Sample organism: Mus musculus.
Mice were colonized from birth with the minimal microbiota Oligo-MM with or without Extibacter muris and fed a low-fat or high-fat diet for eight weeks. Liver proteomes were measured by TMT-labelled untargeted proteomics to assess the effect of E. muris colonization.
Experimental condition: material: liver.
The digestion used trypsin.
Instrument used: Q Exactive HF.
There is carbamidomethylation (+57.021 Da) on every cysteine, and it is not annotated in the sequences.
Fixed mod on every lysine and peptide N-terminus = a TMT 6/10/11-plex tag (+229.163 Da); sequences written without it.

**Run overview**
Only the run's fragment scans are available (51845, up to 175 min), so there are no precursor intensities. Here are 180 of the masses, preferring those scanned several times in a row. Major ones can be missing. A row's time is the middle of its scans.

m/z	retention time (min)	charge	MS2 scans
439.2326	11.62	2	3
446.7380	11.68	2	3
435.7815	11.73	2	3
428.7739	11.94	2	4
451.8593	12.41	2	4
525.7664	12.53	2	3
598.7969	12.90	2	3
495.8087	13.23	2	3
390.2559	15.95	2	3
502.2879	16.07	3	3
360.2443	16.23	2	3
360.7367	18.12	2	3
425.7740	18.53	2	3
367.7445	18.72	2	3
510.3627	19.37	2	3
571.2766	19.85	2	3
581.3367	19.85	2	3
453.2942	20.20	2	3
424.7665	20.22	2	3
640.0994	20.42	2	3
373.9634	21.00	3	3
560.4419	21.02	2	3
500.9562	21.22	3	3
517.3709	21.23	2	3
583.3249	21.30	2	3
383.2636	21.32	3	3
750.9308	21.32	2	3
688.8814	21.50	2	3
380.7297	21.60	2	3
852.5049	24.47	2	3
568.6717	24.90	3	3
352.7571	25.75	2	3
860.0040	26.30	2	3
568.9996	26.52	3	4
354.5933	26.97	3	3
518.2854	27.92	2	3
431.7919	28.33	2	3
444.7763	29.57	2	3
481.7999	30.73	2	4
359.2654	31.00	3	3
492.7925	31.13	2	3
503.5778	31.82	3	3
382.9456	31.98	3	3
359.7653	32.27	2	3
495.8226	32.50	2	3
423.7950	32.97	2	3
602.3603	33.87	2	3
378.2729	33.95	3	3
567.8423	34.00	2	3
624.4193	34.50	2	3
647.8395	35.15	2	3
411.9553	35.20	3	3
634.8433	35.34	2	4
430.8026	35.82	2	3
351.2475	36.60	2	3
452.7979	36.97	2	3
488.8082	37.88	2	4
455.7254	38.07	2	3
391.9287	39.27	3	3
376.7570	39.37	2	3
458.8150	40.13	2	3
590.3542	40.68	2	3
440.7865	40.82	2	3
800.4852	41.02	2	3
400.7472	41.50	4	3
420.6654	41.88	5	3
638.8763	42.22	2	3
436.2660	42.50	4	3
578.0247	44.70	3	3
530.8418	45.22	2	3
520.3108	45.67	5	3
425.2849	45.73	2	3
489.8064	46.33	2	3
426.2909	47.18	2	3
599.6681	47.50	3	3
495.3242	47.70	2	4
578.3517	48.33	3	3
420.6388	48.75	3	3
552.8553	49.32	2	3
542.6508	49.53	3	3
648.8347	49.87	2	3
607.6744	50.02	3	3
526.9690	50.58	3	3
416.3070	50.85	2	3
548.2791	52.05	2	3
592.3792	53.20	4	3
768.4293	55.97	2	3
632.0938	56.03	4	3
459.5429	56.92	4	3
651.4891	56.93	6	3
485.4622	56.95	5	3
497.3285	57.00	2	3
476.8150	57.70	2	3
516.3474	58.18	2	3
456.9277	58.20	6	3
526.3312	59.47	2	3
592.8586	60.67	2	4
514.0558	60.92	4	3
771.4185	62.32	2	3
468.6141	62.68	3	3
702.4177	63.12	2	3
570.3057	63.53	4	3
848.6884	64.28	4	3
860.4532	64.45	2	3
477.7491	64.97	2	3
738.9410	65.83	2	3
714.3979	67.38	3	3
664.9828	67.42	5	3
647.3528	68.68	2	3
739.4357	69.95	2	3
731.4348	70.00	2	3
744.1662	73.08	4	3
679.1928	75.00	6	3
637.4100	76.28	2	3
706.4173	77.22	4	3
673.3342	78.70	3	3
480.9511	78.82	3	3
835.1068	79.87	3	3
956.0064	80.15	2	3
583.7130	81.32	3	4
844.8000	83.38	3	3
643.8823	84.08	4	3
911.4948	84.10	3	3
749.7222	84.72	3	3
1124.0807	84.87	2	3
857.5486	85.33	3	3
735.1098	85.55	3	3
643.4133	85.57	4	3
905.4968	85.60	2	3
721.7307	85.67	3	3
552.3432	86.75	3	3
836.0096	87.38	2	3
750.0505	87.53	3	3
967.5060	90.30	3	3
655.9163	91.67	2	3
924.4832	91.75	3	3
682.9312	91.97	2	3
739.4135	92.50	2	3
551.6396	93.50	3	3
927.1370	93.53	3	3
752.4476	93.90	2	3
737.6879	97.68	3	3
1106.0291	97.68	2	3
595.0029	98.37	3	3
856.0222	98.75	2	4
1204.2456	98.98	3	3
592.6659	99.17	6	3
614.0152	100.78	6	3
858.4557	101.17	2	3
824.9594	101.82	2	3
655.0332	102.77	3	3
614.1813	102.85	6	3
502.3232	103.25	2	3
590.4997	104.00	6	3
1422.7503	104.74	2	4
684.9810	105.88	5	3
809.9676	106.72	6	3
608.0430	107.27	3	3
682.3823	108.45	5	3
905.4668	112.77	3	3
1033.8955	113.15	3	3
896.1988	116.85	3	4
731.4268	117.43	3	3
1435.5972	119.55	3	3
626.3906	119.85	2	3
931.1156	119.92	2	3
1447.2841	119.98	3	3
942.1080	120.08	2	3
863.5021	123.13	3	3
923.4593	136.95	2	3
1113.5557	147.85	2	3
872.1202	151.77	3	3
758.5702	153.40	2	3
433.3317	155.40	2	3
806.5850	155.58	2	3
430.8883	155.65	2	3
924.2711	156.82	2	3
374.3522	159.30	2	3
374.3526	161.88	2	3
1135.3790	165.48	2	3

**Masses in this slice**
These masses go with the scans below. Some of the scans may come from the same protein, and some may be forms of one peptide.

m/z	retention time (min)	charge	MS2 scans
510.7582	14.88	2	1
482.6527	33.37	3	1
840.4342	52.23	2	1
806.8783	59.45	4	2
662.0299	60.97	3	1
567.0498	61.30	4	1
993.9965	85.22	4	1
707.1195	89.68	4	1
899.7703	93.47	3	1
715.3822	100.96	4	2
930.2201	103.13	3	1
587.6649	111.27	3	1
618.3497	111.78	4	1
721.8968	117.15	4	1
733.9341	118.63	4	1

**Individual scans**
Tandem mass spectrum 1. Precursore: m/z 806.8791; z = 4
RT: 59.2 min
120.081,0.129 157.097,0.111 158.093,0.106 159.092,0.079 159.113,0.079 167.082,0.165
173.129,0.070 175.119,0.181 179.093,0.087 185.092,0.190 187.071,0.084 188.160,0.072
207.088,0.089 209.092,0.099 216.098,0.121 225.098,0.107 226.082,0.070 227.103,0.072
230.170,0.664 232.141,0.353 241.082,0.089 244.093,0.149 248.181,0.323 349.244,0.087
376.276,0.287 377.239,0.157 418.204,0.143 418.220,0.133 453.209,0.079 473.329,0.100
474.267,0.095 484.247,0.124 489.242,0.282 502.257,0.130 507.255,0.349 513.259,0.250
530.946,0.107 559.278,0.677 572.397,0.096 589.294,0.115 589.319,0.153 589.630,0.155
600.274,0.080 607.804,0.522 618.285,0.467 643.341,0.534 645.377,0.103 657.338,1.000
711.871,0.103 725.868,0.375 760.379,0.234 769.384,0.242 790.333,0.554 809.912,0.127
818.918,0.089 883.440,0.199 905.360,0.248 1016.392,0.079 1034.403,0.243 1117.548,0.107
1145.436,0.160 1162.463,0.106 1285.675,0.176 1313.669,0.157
Peptide call: FPDREENPVHSVEPSIQEN(+0.98)GDEAGEGR - 0.99
Explained peaks: y1+ 175.12, y2+ 232.14, y4+ 418.20, y5+ 489.24, y6+ 618.29, y8+ 790.33, y9+ 905.36, y10+ 1034.40, y11+ 1162.46, b1+ 377.24, b3+ 589.32, b6++ 502.26, b7+ 1117.55, b7++ 559.28, b8++ 607.80, b9+ 1313.67, b9++ 657.34, b10++ 725.87, b10+++ 484.25, b11++ 769.38, b11+++ 513.26, b12++ 818.92, b13++ 883.44, b13+++ 589.29, y1-NH3+ 158.09, y6-H2O+ 600.27, y10-H2O+ 1016.39, y11-NH3+ 1145.44, b11-H2O++ 760.38, b12-H2O++ 809.91, a1+ 349.24, a9+ 1285.68, int(PS-CO) 157.10, int(PS-H2O) 167.08, int(PS) 185.09, int(GE) 187.07, int(HS-H2O) 207.09, int(EP-H2O) 209.09, int(EN-CO) 216.10, int(HS) 225.10, int(EN-H2O) 226.08, int(EP) 227.10, int(EN) 244.09, int(HSVE) 453.21, imm F 120.08, tag ion 230.17, b13+++ M+1 589.63

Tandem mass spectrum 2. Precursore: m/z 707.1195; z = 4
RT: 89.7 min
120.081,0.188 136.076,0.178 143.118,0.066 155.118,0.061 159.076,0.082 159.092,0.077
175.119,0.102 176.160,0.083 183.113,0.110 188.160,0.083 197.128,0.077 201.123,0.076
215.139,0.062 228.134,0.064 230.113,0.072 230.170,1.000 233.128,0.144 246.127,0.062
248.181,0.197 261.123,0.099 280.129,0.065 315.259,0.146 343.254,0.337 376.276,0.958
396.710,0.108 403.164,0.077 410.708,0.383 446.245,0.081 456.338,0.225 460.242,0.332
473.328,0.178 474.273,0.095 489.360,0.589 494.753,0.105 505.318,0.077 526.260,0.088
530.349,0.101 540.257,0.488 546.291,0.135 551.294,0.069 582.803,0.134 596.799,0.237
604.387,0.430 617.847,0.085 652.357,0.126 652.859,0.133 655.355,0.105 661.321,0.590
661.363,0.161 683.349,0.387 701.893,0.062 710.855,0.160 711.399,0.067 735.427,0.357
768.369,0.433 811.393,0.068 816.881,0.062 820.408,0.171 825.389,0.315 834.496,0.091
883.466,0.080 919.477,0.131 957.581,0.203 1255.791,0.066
Peptide call: AGGMHHVCIEVDNISAAVMDLK - 0.99
Explained peaks: y1+ 376.28, y2+ 489.36, y3+ 604.39, y4+ 735.43, y5+ 834.50, b4+ 546.29, b5+ 683.35, b6+ 820.41, b6++ 410.71, b7+ 919.48, b7++ 460.24, b8++ 540.26, b9++ 596.80, b10++ 661.32, b11++ 710.86, b12++ 768.37, b13++ 825.39, b13-NH3++ 816.88, a5+ 655.36, int(SA) 159.08, int(IS-H2O) 183.11, int(IS) 201.12, int(NI) 228.13, int(SAA) 230.11, int(CIE) 403.16, tag ion 230.17

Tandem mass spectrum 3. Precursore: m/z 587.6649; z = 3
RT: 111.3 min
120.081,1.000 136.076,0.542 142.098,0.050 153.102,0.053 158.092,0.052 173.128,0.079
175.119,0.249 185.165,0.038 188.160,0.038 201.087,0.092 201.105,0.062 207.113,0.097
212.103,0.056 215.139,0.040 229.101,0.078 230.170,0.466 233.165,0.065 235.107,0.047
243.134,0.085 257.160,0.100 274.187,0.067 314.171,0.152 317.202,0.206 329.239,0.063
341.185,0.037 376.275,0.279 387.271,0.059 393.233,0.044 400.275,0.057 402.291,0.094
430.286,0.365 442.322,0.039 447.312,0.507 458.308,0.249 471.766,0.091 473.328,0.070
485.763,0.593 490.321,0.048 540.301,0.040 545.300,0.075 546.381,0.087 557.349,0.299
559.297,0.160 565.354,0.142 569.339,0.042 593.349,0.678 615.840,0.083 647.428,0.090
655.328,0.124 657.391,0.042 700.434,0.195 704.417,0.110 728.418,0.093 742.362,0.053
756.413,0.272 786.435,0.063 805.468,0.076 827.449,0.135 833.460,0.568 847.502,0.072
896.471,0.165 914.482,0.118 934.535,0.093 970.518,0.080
Peptide call: SLYYASFLEALVR - 0.99
Explained peaks: y1+ 175.12, y2+ 274.19, y3+ 387.27, y4+ 458.31, y6+ 700.43, y7+ 847.50, y8+ 934.54, b1+ 317.20, b2+ 430.29, b3+ 593.35, b4+ 756.41, b5+ 827.45, b6+ 914.48, y1-NH3+ 158.09, y2-NH3+ 257.16, y5-H2O+ 569.34, b6-H2O+ 896.47, a2+ 402.29, a3+ 565.35, a4+ 728.42, int(EA) 201.09, int(YA-CO) 207.11, int(LE-CO) 215.14, int(YA) 235.11, int(LE) 243.13, int(LEA) 314.17, imm F 120.08, imm Y 136.08, tag ion 230.17
Looks chimeric with: VLDFEHFLPMLQTVAK (4+, m/z 587.34): y1+ 376.28, b2+ 442.32, y2+ 447.31, y3+ 546.38, b3+ 557.35, y4+ 647.43, b4+ 704.42, b5+ 833.46, b6+ 970.52

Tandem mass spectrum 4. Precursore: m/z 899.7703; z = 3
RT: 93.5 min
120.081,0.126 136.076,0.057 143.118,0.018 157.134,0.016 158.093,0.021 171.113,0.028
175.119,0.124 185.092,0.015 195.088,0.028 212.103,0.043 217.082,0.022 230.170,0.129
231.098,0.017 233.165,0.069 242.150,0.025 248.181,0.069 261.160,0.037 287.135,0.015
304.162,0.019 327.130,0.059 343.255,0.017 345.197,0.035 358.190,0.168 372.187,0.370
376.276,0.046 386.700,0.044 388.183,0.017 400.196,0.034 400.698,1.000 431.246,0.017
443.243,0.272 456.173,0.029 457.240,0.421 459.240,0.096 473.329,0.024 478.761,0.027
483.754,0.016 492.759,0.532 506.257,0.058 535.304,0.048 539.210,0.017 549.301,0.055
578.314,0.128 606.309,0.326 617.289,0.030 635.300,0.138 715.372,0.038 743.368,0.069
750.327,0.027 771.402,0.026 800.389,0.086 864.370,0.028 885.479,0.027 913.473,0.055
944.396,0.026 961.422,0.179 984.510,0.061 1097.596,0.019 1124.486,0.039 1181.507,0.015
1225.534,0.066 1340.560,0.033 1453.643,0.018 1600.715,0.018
Peptide call: DNFHGLAIFLDTYPNDETTER - 0.99
Explained peaks: y1+ 175.12, y2+ 304.16, y4+ 506.26, y5+ 635.30, y6+ 750.33, y7+ 864.37, y8+ 961.42, y9+ 1124.49, y10+ 1225.53, y11+ 1340.56, y12+ 1453.64, y13+ 1600.72, b1+ 345.20, b2+ 459.24, b3+ 606.31, b4+ 743.37, b4++ 372.19, b5+ 800.39, b5++ 400.70, b6+ 913.47, b6++ 457.24, b7+ 984.51, b7++ 492.76, b8+ 1097.60, b8++ 549.30, y1-NH3+ 158.09, y2-NH3+ 287.14, y3-NH3+ 388.18, y5-H2O+ 617.29, y8-NH3+ 944.40, b7-H2O++ 483.75, a2+ 431.25, a3+ 578.31, a4+ 715.37, a6+ 885.48, int(GL-CO) 143.12, int(GL) 171.11, int(HG) 195.09, int(PN) 212.10, int(DT) 217.08, int(ET) 231.10, int(IF-CO) 233.17, int(GLA) 242.15, int(IF) 261.16, int(PND) 327.13, int(PNDE) 456.17, imm F 120.08, imm Y 136.08, tag ion 230.17

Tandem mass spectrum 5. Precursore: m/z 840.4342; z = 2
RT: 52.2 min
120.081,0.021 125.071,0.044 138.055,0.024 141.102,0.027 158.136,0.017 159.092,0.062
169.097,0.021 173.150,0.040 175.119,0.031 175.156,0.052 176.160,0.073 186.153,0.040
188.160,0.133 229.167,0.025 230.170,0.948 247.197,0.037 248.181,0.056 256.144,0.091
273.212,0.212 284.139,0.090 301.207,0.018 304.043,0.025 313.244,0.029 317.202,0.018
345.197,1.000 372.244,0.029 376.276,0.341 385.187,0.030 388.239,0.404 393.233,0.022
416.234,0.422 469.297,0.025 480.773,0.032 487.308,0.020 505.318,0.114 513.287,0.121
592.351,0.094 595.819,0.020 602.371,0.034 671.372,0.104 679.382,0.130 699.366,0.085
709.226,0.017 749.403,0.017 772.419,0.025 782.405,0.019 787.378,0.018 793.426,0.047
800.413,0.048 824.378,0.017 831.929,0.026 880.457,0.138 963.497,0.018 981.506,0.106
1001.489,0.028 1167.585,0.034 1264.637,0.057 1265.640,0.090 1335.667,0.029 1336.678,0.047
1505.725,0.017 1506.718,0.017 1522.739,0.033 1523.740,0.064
Peptide call: DAPWTSNSSEK - 0.99
Explained peaks: y1+ 376.28, y2+ 505.32, y3+ 592.35, y4+ 679.38, y5+ 793.43, y6+ 880.46, y7+ 981.51, y8+ 1167.59, y9+ 1264.64, y10+ 1335.67, b1+ 345.20, b2+ 416.23, b3+ 513.29, b4+ 699.37, b5+ 800.41, b7+ 1001.49, y2-H2O+ 487.31, y7-H2O+ 963.50, b5-H2O+ 782.41, a1+ 317.20, a2+ 388.24, a4+ 671.37, a5+ 772.42, prec-NH3++ 831.93, int(AP-CO) 141.10, int(AP) 169.10, int(PW-CO) 256.14, int(PW) 284.14, int(PWT) 385.19, imm W 159.09, tag ion 230.17

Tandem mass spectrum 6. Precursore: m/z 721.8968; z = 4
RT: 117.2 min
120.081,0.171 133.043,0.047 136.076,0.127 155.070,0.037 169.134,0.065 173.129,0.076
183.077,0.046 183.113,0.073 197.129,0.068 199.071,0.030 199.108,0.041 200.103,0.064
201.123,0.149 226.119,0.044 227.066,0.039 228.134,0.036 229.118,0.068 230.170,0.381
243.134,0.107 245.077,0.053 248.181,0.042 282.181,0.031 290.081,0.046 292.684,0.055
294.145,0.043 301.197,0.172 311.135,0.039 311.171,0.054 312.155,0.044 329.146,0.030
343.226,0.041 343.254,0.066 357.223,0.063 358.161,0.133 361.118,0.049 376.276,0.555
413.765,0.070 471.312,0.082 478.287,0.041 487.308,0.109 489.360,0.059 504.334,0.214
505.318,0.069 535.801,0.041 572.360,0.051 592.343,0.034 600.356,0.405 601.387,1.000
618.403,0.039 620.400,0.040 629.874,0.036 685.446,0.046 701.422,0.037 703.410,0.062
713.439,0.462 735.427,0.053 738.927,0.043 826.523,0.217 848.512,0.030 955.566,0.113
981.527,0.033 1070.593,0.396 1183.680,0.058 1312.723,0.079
Peptide call: IQEIIEDLEAQVTVECAIPQK - 0.99
Explained peaks: y1+ 376.28, y2+ 504.33, y3+ 601.39, y3++ 301.20, b1+ 343.25, b2+ 471.31, b3+ 600.36, b4+ 713.44, b5+ 826.52, b6+ 955.57, b7+ 1070.59, b8+ 1183.68, b9+ 1312.72, y2-NH3+ 487.31, y3-NH3++ 292.68, a3+ 572.36, a4+ 685.45, int(VT-CO) 173.13, int(VT-H2O) 183.11, int(AQ) 200.10, int(VT) 201.12, int(PQ) 226.12, int(ED-H2O) 227.07, int(QV) 228.13, int(DL) 229.12, int(EI) 243.13, int(ED) 245.08, int(AIP) 282.18, int(EC) 290.08, int(EAQ-H2O) 311.14, int(EAQ) 329.15, int(IED) 358.16, int(ECA) 361.12, imm C(cam) 133.04, tag ion 230.17

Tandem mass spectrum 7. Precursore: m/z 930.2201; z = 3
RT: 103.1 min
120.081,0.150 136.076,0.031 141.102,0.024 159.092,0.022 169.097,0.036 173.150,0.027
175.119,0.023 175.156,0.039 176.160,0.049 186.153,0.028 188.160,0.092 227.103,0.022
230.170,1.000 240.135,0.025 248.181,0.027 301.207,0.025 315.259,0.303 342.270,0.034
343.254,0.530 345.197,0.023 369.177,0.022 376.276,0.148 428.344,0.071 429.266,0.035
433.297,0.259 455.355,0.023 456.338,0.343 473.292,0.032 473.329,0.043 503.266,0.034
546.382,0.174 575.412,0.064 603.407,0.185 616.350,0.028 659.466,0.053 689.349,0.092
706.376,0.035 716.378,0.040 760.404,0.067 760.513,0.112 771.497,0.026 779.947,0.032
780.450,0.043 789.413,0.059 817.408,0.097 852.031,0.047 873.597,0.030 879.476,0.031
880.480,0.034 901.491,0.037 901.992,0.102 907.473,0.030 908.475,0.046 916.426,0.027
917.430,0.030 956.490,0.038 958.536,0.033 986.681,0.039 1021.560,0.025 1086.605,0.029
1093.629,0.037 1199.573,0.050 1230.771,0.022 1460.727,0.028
Peptide call: IIFPAAEDKDQDLITIIGK at M+1 - 0.50; else IIFPAAEDKDQ(+0.98)DLITIIGK - 0.35
Either deamidation, or the instrument picked a heavier isotope.
Explained peaks (first sequence): y1+ 376.28, y2+ 433.30, y3+ 546.38, y4+ 659.47, y5+ 760.51, y6+ 873.60, y7+ 986.68, b1+ 343.25, b2+ 456.34, b3+ 603.41, b5+ 771.50, b8+ 1086.61, b10++ 779.95, b12++ 901.49, a1+ 315.26, a2+ 428.34, a3+ 575.41, int(PA-CO) 141.10, int(PA) 169.10, int(PAA) 240.14, int(PAAE) 369.18, int(DK) 473.29, int(DKDQ) 716.38, imm F 120.08, tag ion 230.17, b10++ M+1 780.45, b12++ M+1 901.99

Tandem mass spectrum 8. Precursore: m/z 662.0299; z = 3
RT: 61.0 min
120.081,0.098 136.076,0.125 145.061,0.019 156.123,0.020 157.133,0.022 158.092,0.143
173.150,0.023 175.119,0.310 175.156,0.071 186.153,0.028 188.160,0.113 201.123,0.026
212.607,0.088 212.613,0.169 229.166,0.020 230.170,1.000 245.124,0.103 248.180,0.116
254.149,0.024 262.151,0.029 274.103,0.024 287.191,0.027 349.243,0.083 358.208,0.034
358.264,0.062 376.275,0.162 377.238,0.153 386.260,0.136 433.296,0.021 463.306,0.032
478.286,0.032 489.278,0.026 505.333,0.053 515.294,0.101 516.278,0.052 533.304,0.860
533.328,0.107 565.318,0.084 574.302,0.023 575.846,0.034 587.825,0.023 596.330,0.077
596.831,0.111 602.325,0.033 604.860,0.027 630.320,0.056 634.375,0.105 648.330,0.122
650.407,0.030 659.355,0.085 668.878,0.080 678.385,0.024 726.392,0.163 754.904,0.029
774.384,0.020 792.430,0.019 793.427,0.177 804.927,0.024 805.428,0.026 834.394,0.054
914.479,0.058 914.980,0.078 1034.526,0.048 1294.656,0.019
Peptide call: FTSLDKGEN(+0.98)GTLSR - 0.99
Explained peaks: y1+ 175.12, y2+ 262.15, y5+ 533.30, y6+ 648.33, y8+ 834.39, y9++ 596.33, b1+ 377.24, b2+ 478.29, b3+ 565.32, b5+ 793.43, b6++ 575.85, b8++ 668.88, b9++ 726.39, b10++ 754.90, b11++ 805.43, y1-NH3+ 158.09, y2-NH3+ 245.12, y3-NH3+ 358.21, y5-H2O+ 515.29, y5-NH3+ 516.28, y6-H2O+ 630.32, a1+ 349.24, int(SL) 201.12, int(N(+0.98)GT) 274.10, int(DKGE) 659.36, imm F 120.08, tag ion 230.17, y9++ M+1 596.83

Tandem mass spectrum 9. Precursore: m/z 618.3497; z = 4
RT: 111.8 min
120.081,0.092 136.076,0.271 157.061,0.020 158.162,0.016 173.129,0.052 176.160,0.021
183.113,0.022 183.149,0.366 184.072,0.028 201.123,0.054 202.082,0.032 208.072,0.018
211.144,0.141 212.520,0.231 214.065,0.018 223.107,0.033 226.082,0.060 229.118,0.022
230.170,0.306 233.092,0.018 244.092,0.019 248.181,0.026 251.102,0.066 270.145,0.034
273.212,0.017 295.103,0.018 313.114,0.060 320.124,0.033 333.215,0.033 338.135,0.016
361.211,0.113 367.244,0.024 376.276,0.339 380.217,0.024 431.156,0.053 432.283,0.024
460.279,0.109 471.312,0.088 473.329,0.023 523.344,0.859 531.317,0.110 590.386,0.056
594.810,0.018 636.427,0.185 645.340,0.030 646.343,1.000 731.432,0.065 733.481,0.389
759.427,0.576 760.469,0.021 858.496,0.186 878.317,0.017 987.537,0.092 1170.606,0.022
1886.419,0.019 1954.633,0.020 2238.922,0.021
Peptide call: MVADLVENSYSISVPIFK - 0.99
Explained peaks: y1+ 376.28, y2+ 523.34, y3+ 636.43, y4+ 733.48, y4++ 367.24, b1+ 361.21, b2+ 460.28, b3+ 531.32, b4+ 646.34, b5+ 759.43, b6+ 858.50, b7+ 987.54, b9-H2O+ 1170.61, a1+ 333.22, a2+ 432.28, a5+ 731.43, int(SI-CO) 173.13, int(SI-H2O) 183.11, int(PI-CO) 183.15, int(NS-H2O) 184.07, int(SI) 201.12, int(NS) 202.08, int(PI) 211.14, int(SY-CO) 223.11, int(EN-H2O) 226.08, int(DL) 229.12, int(SY-H2O) 233.09, int(EN) 244.09, int(SY) 251.10, int(SYS-H2O) 320.12, int(SYS) 338.14, imm F 120.08, imm Y 136.08, tag ion 230.17

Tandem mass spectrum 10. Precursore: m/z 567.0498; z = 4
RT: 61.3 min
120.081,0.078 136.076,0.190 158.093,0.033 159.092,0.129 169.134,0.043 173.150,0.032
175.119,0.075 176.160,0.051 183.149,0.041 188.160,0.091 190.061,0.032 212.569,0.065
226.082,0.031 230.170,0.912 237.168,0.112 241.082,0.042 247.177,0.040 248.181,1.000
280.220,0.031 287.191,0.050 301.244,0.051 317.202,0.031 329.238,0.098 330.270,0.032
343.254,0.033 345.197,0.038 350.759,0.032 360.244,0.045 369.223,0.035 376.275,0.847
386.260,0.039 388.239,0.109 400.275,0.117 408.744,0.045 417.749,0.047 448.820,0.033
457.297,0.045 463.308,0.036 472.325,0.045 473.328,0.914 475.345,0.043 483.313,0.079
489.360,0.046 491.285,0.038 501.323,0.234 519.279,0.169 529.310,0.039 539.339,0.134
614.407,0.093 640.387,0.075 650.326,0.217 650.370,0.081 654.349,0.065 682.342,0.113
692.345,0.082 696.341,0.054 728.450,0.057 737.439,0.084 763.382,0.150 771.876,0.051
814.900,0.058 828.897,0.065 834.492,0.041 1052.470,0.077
Peptide call: VATLNSEEENDPPTYK - 0.90
Explained peaks: y1+ 376.28, y2+ 539.34, y3+ 640.39, y4+ 737.44, y4++ 369.22, y5+ 834.49, y5++ 417.75, b1+ 329.24, b2+ 400.28, b3+ 501.32, b4+ 614.41, b5+ 728.45, y5-H2O++ 408.74, b3-H2O+ 483.31, a1+ 301.24, a3+ 473.33, imm Y 136.08, tag ion 230.17

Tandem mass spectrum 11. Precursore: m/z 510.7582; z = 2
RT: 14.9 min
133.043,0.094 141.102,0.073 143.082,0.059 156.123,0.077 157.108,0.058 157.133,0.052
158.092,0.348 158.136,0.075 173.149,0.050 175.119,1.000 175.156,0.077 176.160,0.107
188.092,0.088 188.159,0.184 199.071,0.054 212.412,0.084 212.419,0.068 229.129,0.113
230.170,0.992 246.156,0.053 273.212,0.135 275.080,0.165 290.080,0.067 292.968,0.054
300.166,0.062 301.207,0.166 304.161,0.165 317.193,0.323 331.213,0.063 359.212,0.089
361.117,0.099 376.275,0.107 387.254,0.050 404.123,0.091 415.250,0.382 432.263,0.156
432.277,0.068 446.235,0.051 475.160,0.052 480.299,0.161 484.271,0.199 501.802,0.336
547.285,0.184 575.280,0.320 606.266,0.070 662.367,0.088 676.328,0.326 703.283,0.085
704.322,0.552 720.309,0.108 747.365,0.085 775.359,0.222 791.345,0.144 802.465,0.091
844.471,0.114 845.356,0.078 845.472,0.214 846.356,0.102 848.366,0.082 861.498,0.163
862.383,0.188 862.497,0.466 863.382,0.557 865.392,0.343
Peptide call: ANCEAAR - 0.99
Explained peaks: y1+ 175.12, y2+ 246.16, y3+ 317.19, y4+ 446.24, y5+ 606.27, y6+ 720.31, b1+ 301.21, b2+ 415.25, b3+ 575.28, b4+ 704.32, b5+ 775.36, y1-H2O+ 157.11, y1-NH3+ 158.09, y2-NH3+ 229.13, y3-NH3+ 300.17, y6-NH3+ 703.28, a1+ 273.21, a2+ 387.25, a3+ 547.29, a4+ 676.33, a5+ 747.37, int(CEA) 361.12, int(NCE) 404.12, int(NCEA) 475.16, imm C(cam) 133.04, tag ion 230.17

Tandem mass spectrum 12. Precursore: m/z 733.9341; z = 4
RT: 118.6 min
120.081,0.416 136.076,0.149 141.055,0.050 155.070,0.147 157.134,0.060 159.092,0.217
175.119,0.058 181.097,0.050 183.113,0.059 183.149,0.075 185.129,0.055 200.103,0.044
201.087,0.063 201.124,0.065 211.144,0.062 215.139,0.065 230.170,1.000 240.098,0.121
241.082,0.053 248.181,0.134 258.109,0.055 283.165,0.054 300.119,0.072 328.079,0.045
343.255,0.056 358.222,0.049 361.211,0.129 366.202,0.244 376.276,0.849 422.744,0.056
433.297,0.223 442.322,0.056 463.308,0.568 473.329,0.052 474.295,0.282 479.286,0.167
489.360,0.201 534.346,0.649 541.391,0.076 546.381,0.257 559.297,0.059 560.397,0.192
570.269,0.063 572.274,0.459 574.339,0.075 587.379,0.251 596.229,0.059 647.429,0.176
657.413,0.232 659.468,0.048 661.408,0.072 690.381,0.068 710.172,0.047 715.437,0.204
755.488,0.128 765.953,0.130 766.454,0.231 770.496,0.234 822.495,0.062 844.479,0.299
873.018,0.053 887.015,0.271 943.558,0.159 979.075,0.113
Peptide call: MLLQELSEKLELAEQALASK at M+1 - 0.99
Explained peaks: y1+ 376.28, y2+ 463.31, y3+ 534.35, y4+ 647.43, b1+ 361.21, b2+ 474.30, b3+ 587.38, b4+ 715.44, b5+ 844.48, b9++ 765.95, b10++ 822.50, b11++ 887.02, b12++ 943.56, b13++ 979.08, y7-H2O++ 479.29, int(LA-CO) 157.13, int(LS-H2O) 183.11, int(LA) 185.13, int(QA) 200.10, int(AE) 201.09, int(LS) 201.12, int(QE-H2O) 240.10, int(QE) 258.11, int(SEK) 574.34, tag ion 230.17, b9++ M+1 766.45

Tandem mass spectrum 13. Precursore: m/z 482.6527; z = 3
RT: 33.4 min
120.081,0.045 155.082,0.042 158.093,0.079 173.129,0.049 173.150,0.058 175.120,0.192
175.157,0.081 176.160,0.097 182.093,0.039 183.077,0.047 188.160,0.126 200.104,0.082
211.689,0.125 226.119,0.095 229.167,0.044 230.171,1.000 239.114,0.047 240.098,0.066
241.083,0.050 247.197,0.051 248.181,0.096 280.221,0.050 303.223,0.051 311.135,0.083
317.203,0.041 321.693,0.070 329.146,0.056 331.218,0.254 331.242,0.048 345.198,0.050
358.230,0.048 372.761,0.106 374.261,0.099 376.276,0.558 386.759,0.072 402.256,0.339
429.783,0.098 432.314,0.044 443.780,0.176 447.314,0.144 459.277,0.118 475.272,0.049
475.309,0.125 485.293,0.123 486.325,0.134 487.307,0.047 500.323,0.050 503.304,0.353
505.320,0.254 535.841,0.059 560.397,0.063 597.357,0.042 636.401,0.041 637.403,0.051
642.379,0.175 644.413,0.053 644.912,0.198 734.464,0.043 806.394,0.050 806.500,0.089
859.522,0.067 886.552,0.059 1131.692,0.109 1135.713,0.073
Peptide call: KGQNLAK - 0.99
Explained peaks: y1+ 376.28, y2+ 447.31, y3+ 560.40, y6+ 859.52, b3++ 386.76, b4+ 886.55, b4++ 443.78, b5++ 500.32, b6++ 535.84, tag ion 230.17

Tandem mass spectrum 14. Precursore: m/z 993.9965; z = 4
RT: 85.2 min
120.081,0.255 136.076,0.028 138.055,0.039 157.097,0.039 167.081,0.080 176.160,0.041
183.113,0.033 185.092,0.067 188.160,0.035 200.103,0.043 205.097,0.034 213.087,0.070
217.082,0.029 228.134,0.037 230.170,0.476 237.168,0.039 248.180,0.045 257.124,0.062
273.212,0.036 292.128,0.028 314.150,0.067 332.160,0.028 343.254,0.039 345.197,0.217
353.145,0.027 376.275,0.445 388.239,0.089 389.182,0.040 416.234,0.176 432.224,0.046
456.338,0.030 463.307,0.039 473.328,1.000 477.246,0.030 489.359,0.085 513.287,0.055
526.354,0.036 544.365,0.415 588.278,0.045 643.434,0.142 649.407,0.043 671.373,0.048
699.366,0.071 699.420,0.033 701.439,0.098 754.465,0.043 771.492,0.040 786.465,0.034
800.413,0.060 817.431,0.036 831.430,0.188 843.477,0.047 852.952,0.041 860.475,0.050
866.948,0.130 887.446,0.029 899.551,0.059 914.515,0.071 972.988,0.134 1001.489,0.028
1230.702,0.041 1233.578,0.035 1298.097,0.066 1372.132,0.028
Peptide call: DAPWTSNSSEKAPDMSSSEEFPSFGAQVAPK at M+1 - 0.99
Explained peaks: y1+ 376.28, y2+ 473.33, y2++ 237.17, y3+ 544.37, y4+ 643.43, y5+ 771.49, y7+ 899.55, y10+ 1230.70, b1+ 345.20, b2+ 416.23, b3+ 513.29, b4+ 699.37, b5+ 800.41, b6+ 887.45, b7+ 1001.49, b11++ 831.43, b12++ 866.95, b14++ 972.99, b19++ 1233.58, b20++ 1298.10, y3-H2O+ 526.35, y5-NH3+ 754.47, a2+ 388.24, a4+ 671.37, int(PS-CO) 157.10, int(PS-H2O) 167.08, int(PS) 185.09, int(AQ) 200.10, int(FG) 205.10, int(PD) 213.09, int(SE) 217.08, int(QV) 228.13, int(GAQ) 257.12, int(SFG) 292.13, int(FPS-H2O) 314.15, int(FPS) 332.16, int(PSFG) 389.18, int(PSFGAQ) 588.28, imm F 120.08, tag ion 230.17

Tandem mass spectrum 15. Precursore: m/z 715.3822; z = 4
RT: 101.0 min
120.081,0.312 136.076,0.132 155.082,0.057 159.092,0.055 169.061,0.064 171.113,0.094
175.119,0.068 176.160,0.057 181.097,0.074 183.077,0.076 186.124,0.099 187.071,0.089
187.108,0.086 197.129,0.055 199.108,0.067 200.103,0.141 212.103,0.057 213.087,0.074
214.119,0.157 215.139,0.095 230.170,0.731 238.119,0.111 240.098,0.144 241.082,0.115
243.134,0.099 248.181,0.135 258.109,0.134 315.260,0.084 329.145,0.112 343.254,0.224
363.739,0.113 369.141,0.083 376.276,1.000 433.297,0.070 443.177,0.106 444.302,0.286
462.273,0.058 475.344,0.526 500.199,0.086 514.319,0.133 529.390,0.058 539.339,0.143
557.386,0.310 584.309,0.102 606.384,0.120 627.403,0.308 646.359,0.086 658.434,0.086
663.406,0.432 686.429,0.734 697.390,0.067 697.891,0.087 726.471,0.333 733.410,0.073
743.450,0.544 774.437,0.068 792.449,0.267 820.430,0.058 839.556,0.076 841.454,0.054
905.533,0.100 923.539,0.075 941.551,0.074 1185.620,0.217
Peptide call: ITLEGPTEDVNVAQEQIEGMVK - 0.90
Explained peaks: y1+ 376.28, y2+ 475.34, y3+ 606.38, y4+ 663.41, y5+ 792.45, y6+ 905.53, b1+ 343.25, b2+ 444.30, b3+ 557.39, b4+ 686.43, b5+ 743.45, b7+ 941.55, b9+ 1185.62, y5-H2O+ 774.44, b7-H2O+ 923.54, a1+ 315.26, a3+ 529.39, a4+ 658.43, int(GP) 155.08, int(EG-H2O) 169.06, int(VA) 171.11, int(PT-H2O) 181.10, int(VN-CO) 186.12, int(EG) 187.07, int(TL-H2O) 197.13, int(PT) 199.11, int(AQ) 200.10, int(VN) 214.12, int(TL) 215.14, int(QE-H2O) 240.10, int(LE) 243.13, int(QE) 258.11, int(DVN) 329.15, int(PTED) 443.18, tag ion 230.17

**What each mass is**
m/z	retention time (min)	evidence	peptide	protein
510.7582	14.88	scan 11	ANCEAAR	Hdlbp
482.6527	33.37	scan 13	KGQNLAK	Hdlbp
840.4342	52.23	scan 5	DAPWTSNSSEK	Hdlbp
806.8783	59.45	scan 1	FPDREENPVHSVEPSIQEN(+0.98)GDEAGEGR	Hdlbp
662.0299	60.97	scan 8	FTSLDKGEN(+0.98)GTLSR	Chp1
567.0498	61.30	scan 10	VATLNSEEENDPPTYK	Hdlbp
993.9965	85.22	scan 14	DAPWTSNSSEKAPDMSSSEEFPSFGAQVAPK at M+1	Hdlbp
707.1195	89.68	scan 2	AGGMHHVCIEVDNISAAVMDLK	Mcee
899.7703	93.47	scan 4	DNFHGLAIFLDTYPNDETTER	Lman2
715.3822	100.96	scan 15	ITLEGPTEDVNVAQEQIEGMVK	Hdlbp
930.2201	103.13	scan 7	IIFPAAEDKDQDLITIIGK at M+1 (uncertain)	Hdlbp
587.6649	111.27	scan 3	SLYYASFLEALVR	Eif3j1 (or a close relative)
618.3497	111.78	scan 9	MVADLVENSYSISVPIFK	Hdlbp
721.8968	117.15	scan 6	IQEIIEDLEAQVTVECAIPQK	Hdlbp
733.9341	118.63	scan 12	MLLQELSEKLELAEQALASK at M+1	Optn

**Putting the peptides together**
- Scans 1, 5, 6, 7, 9, 10, 11, 13, 14 and 15: 10 peptides of Vigilin (Hdlbp, Q8VDJ3). These scans cover residues 26-41, 383-389, 408-429, 573-590, 634-640, 761-779, 863-883, 909-935 and 1230-1260 of its 1268 residues.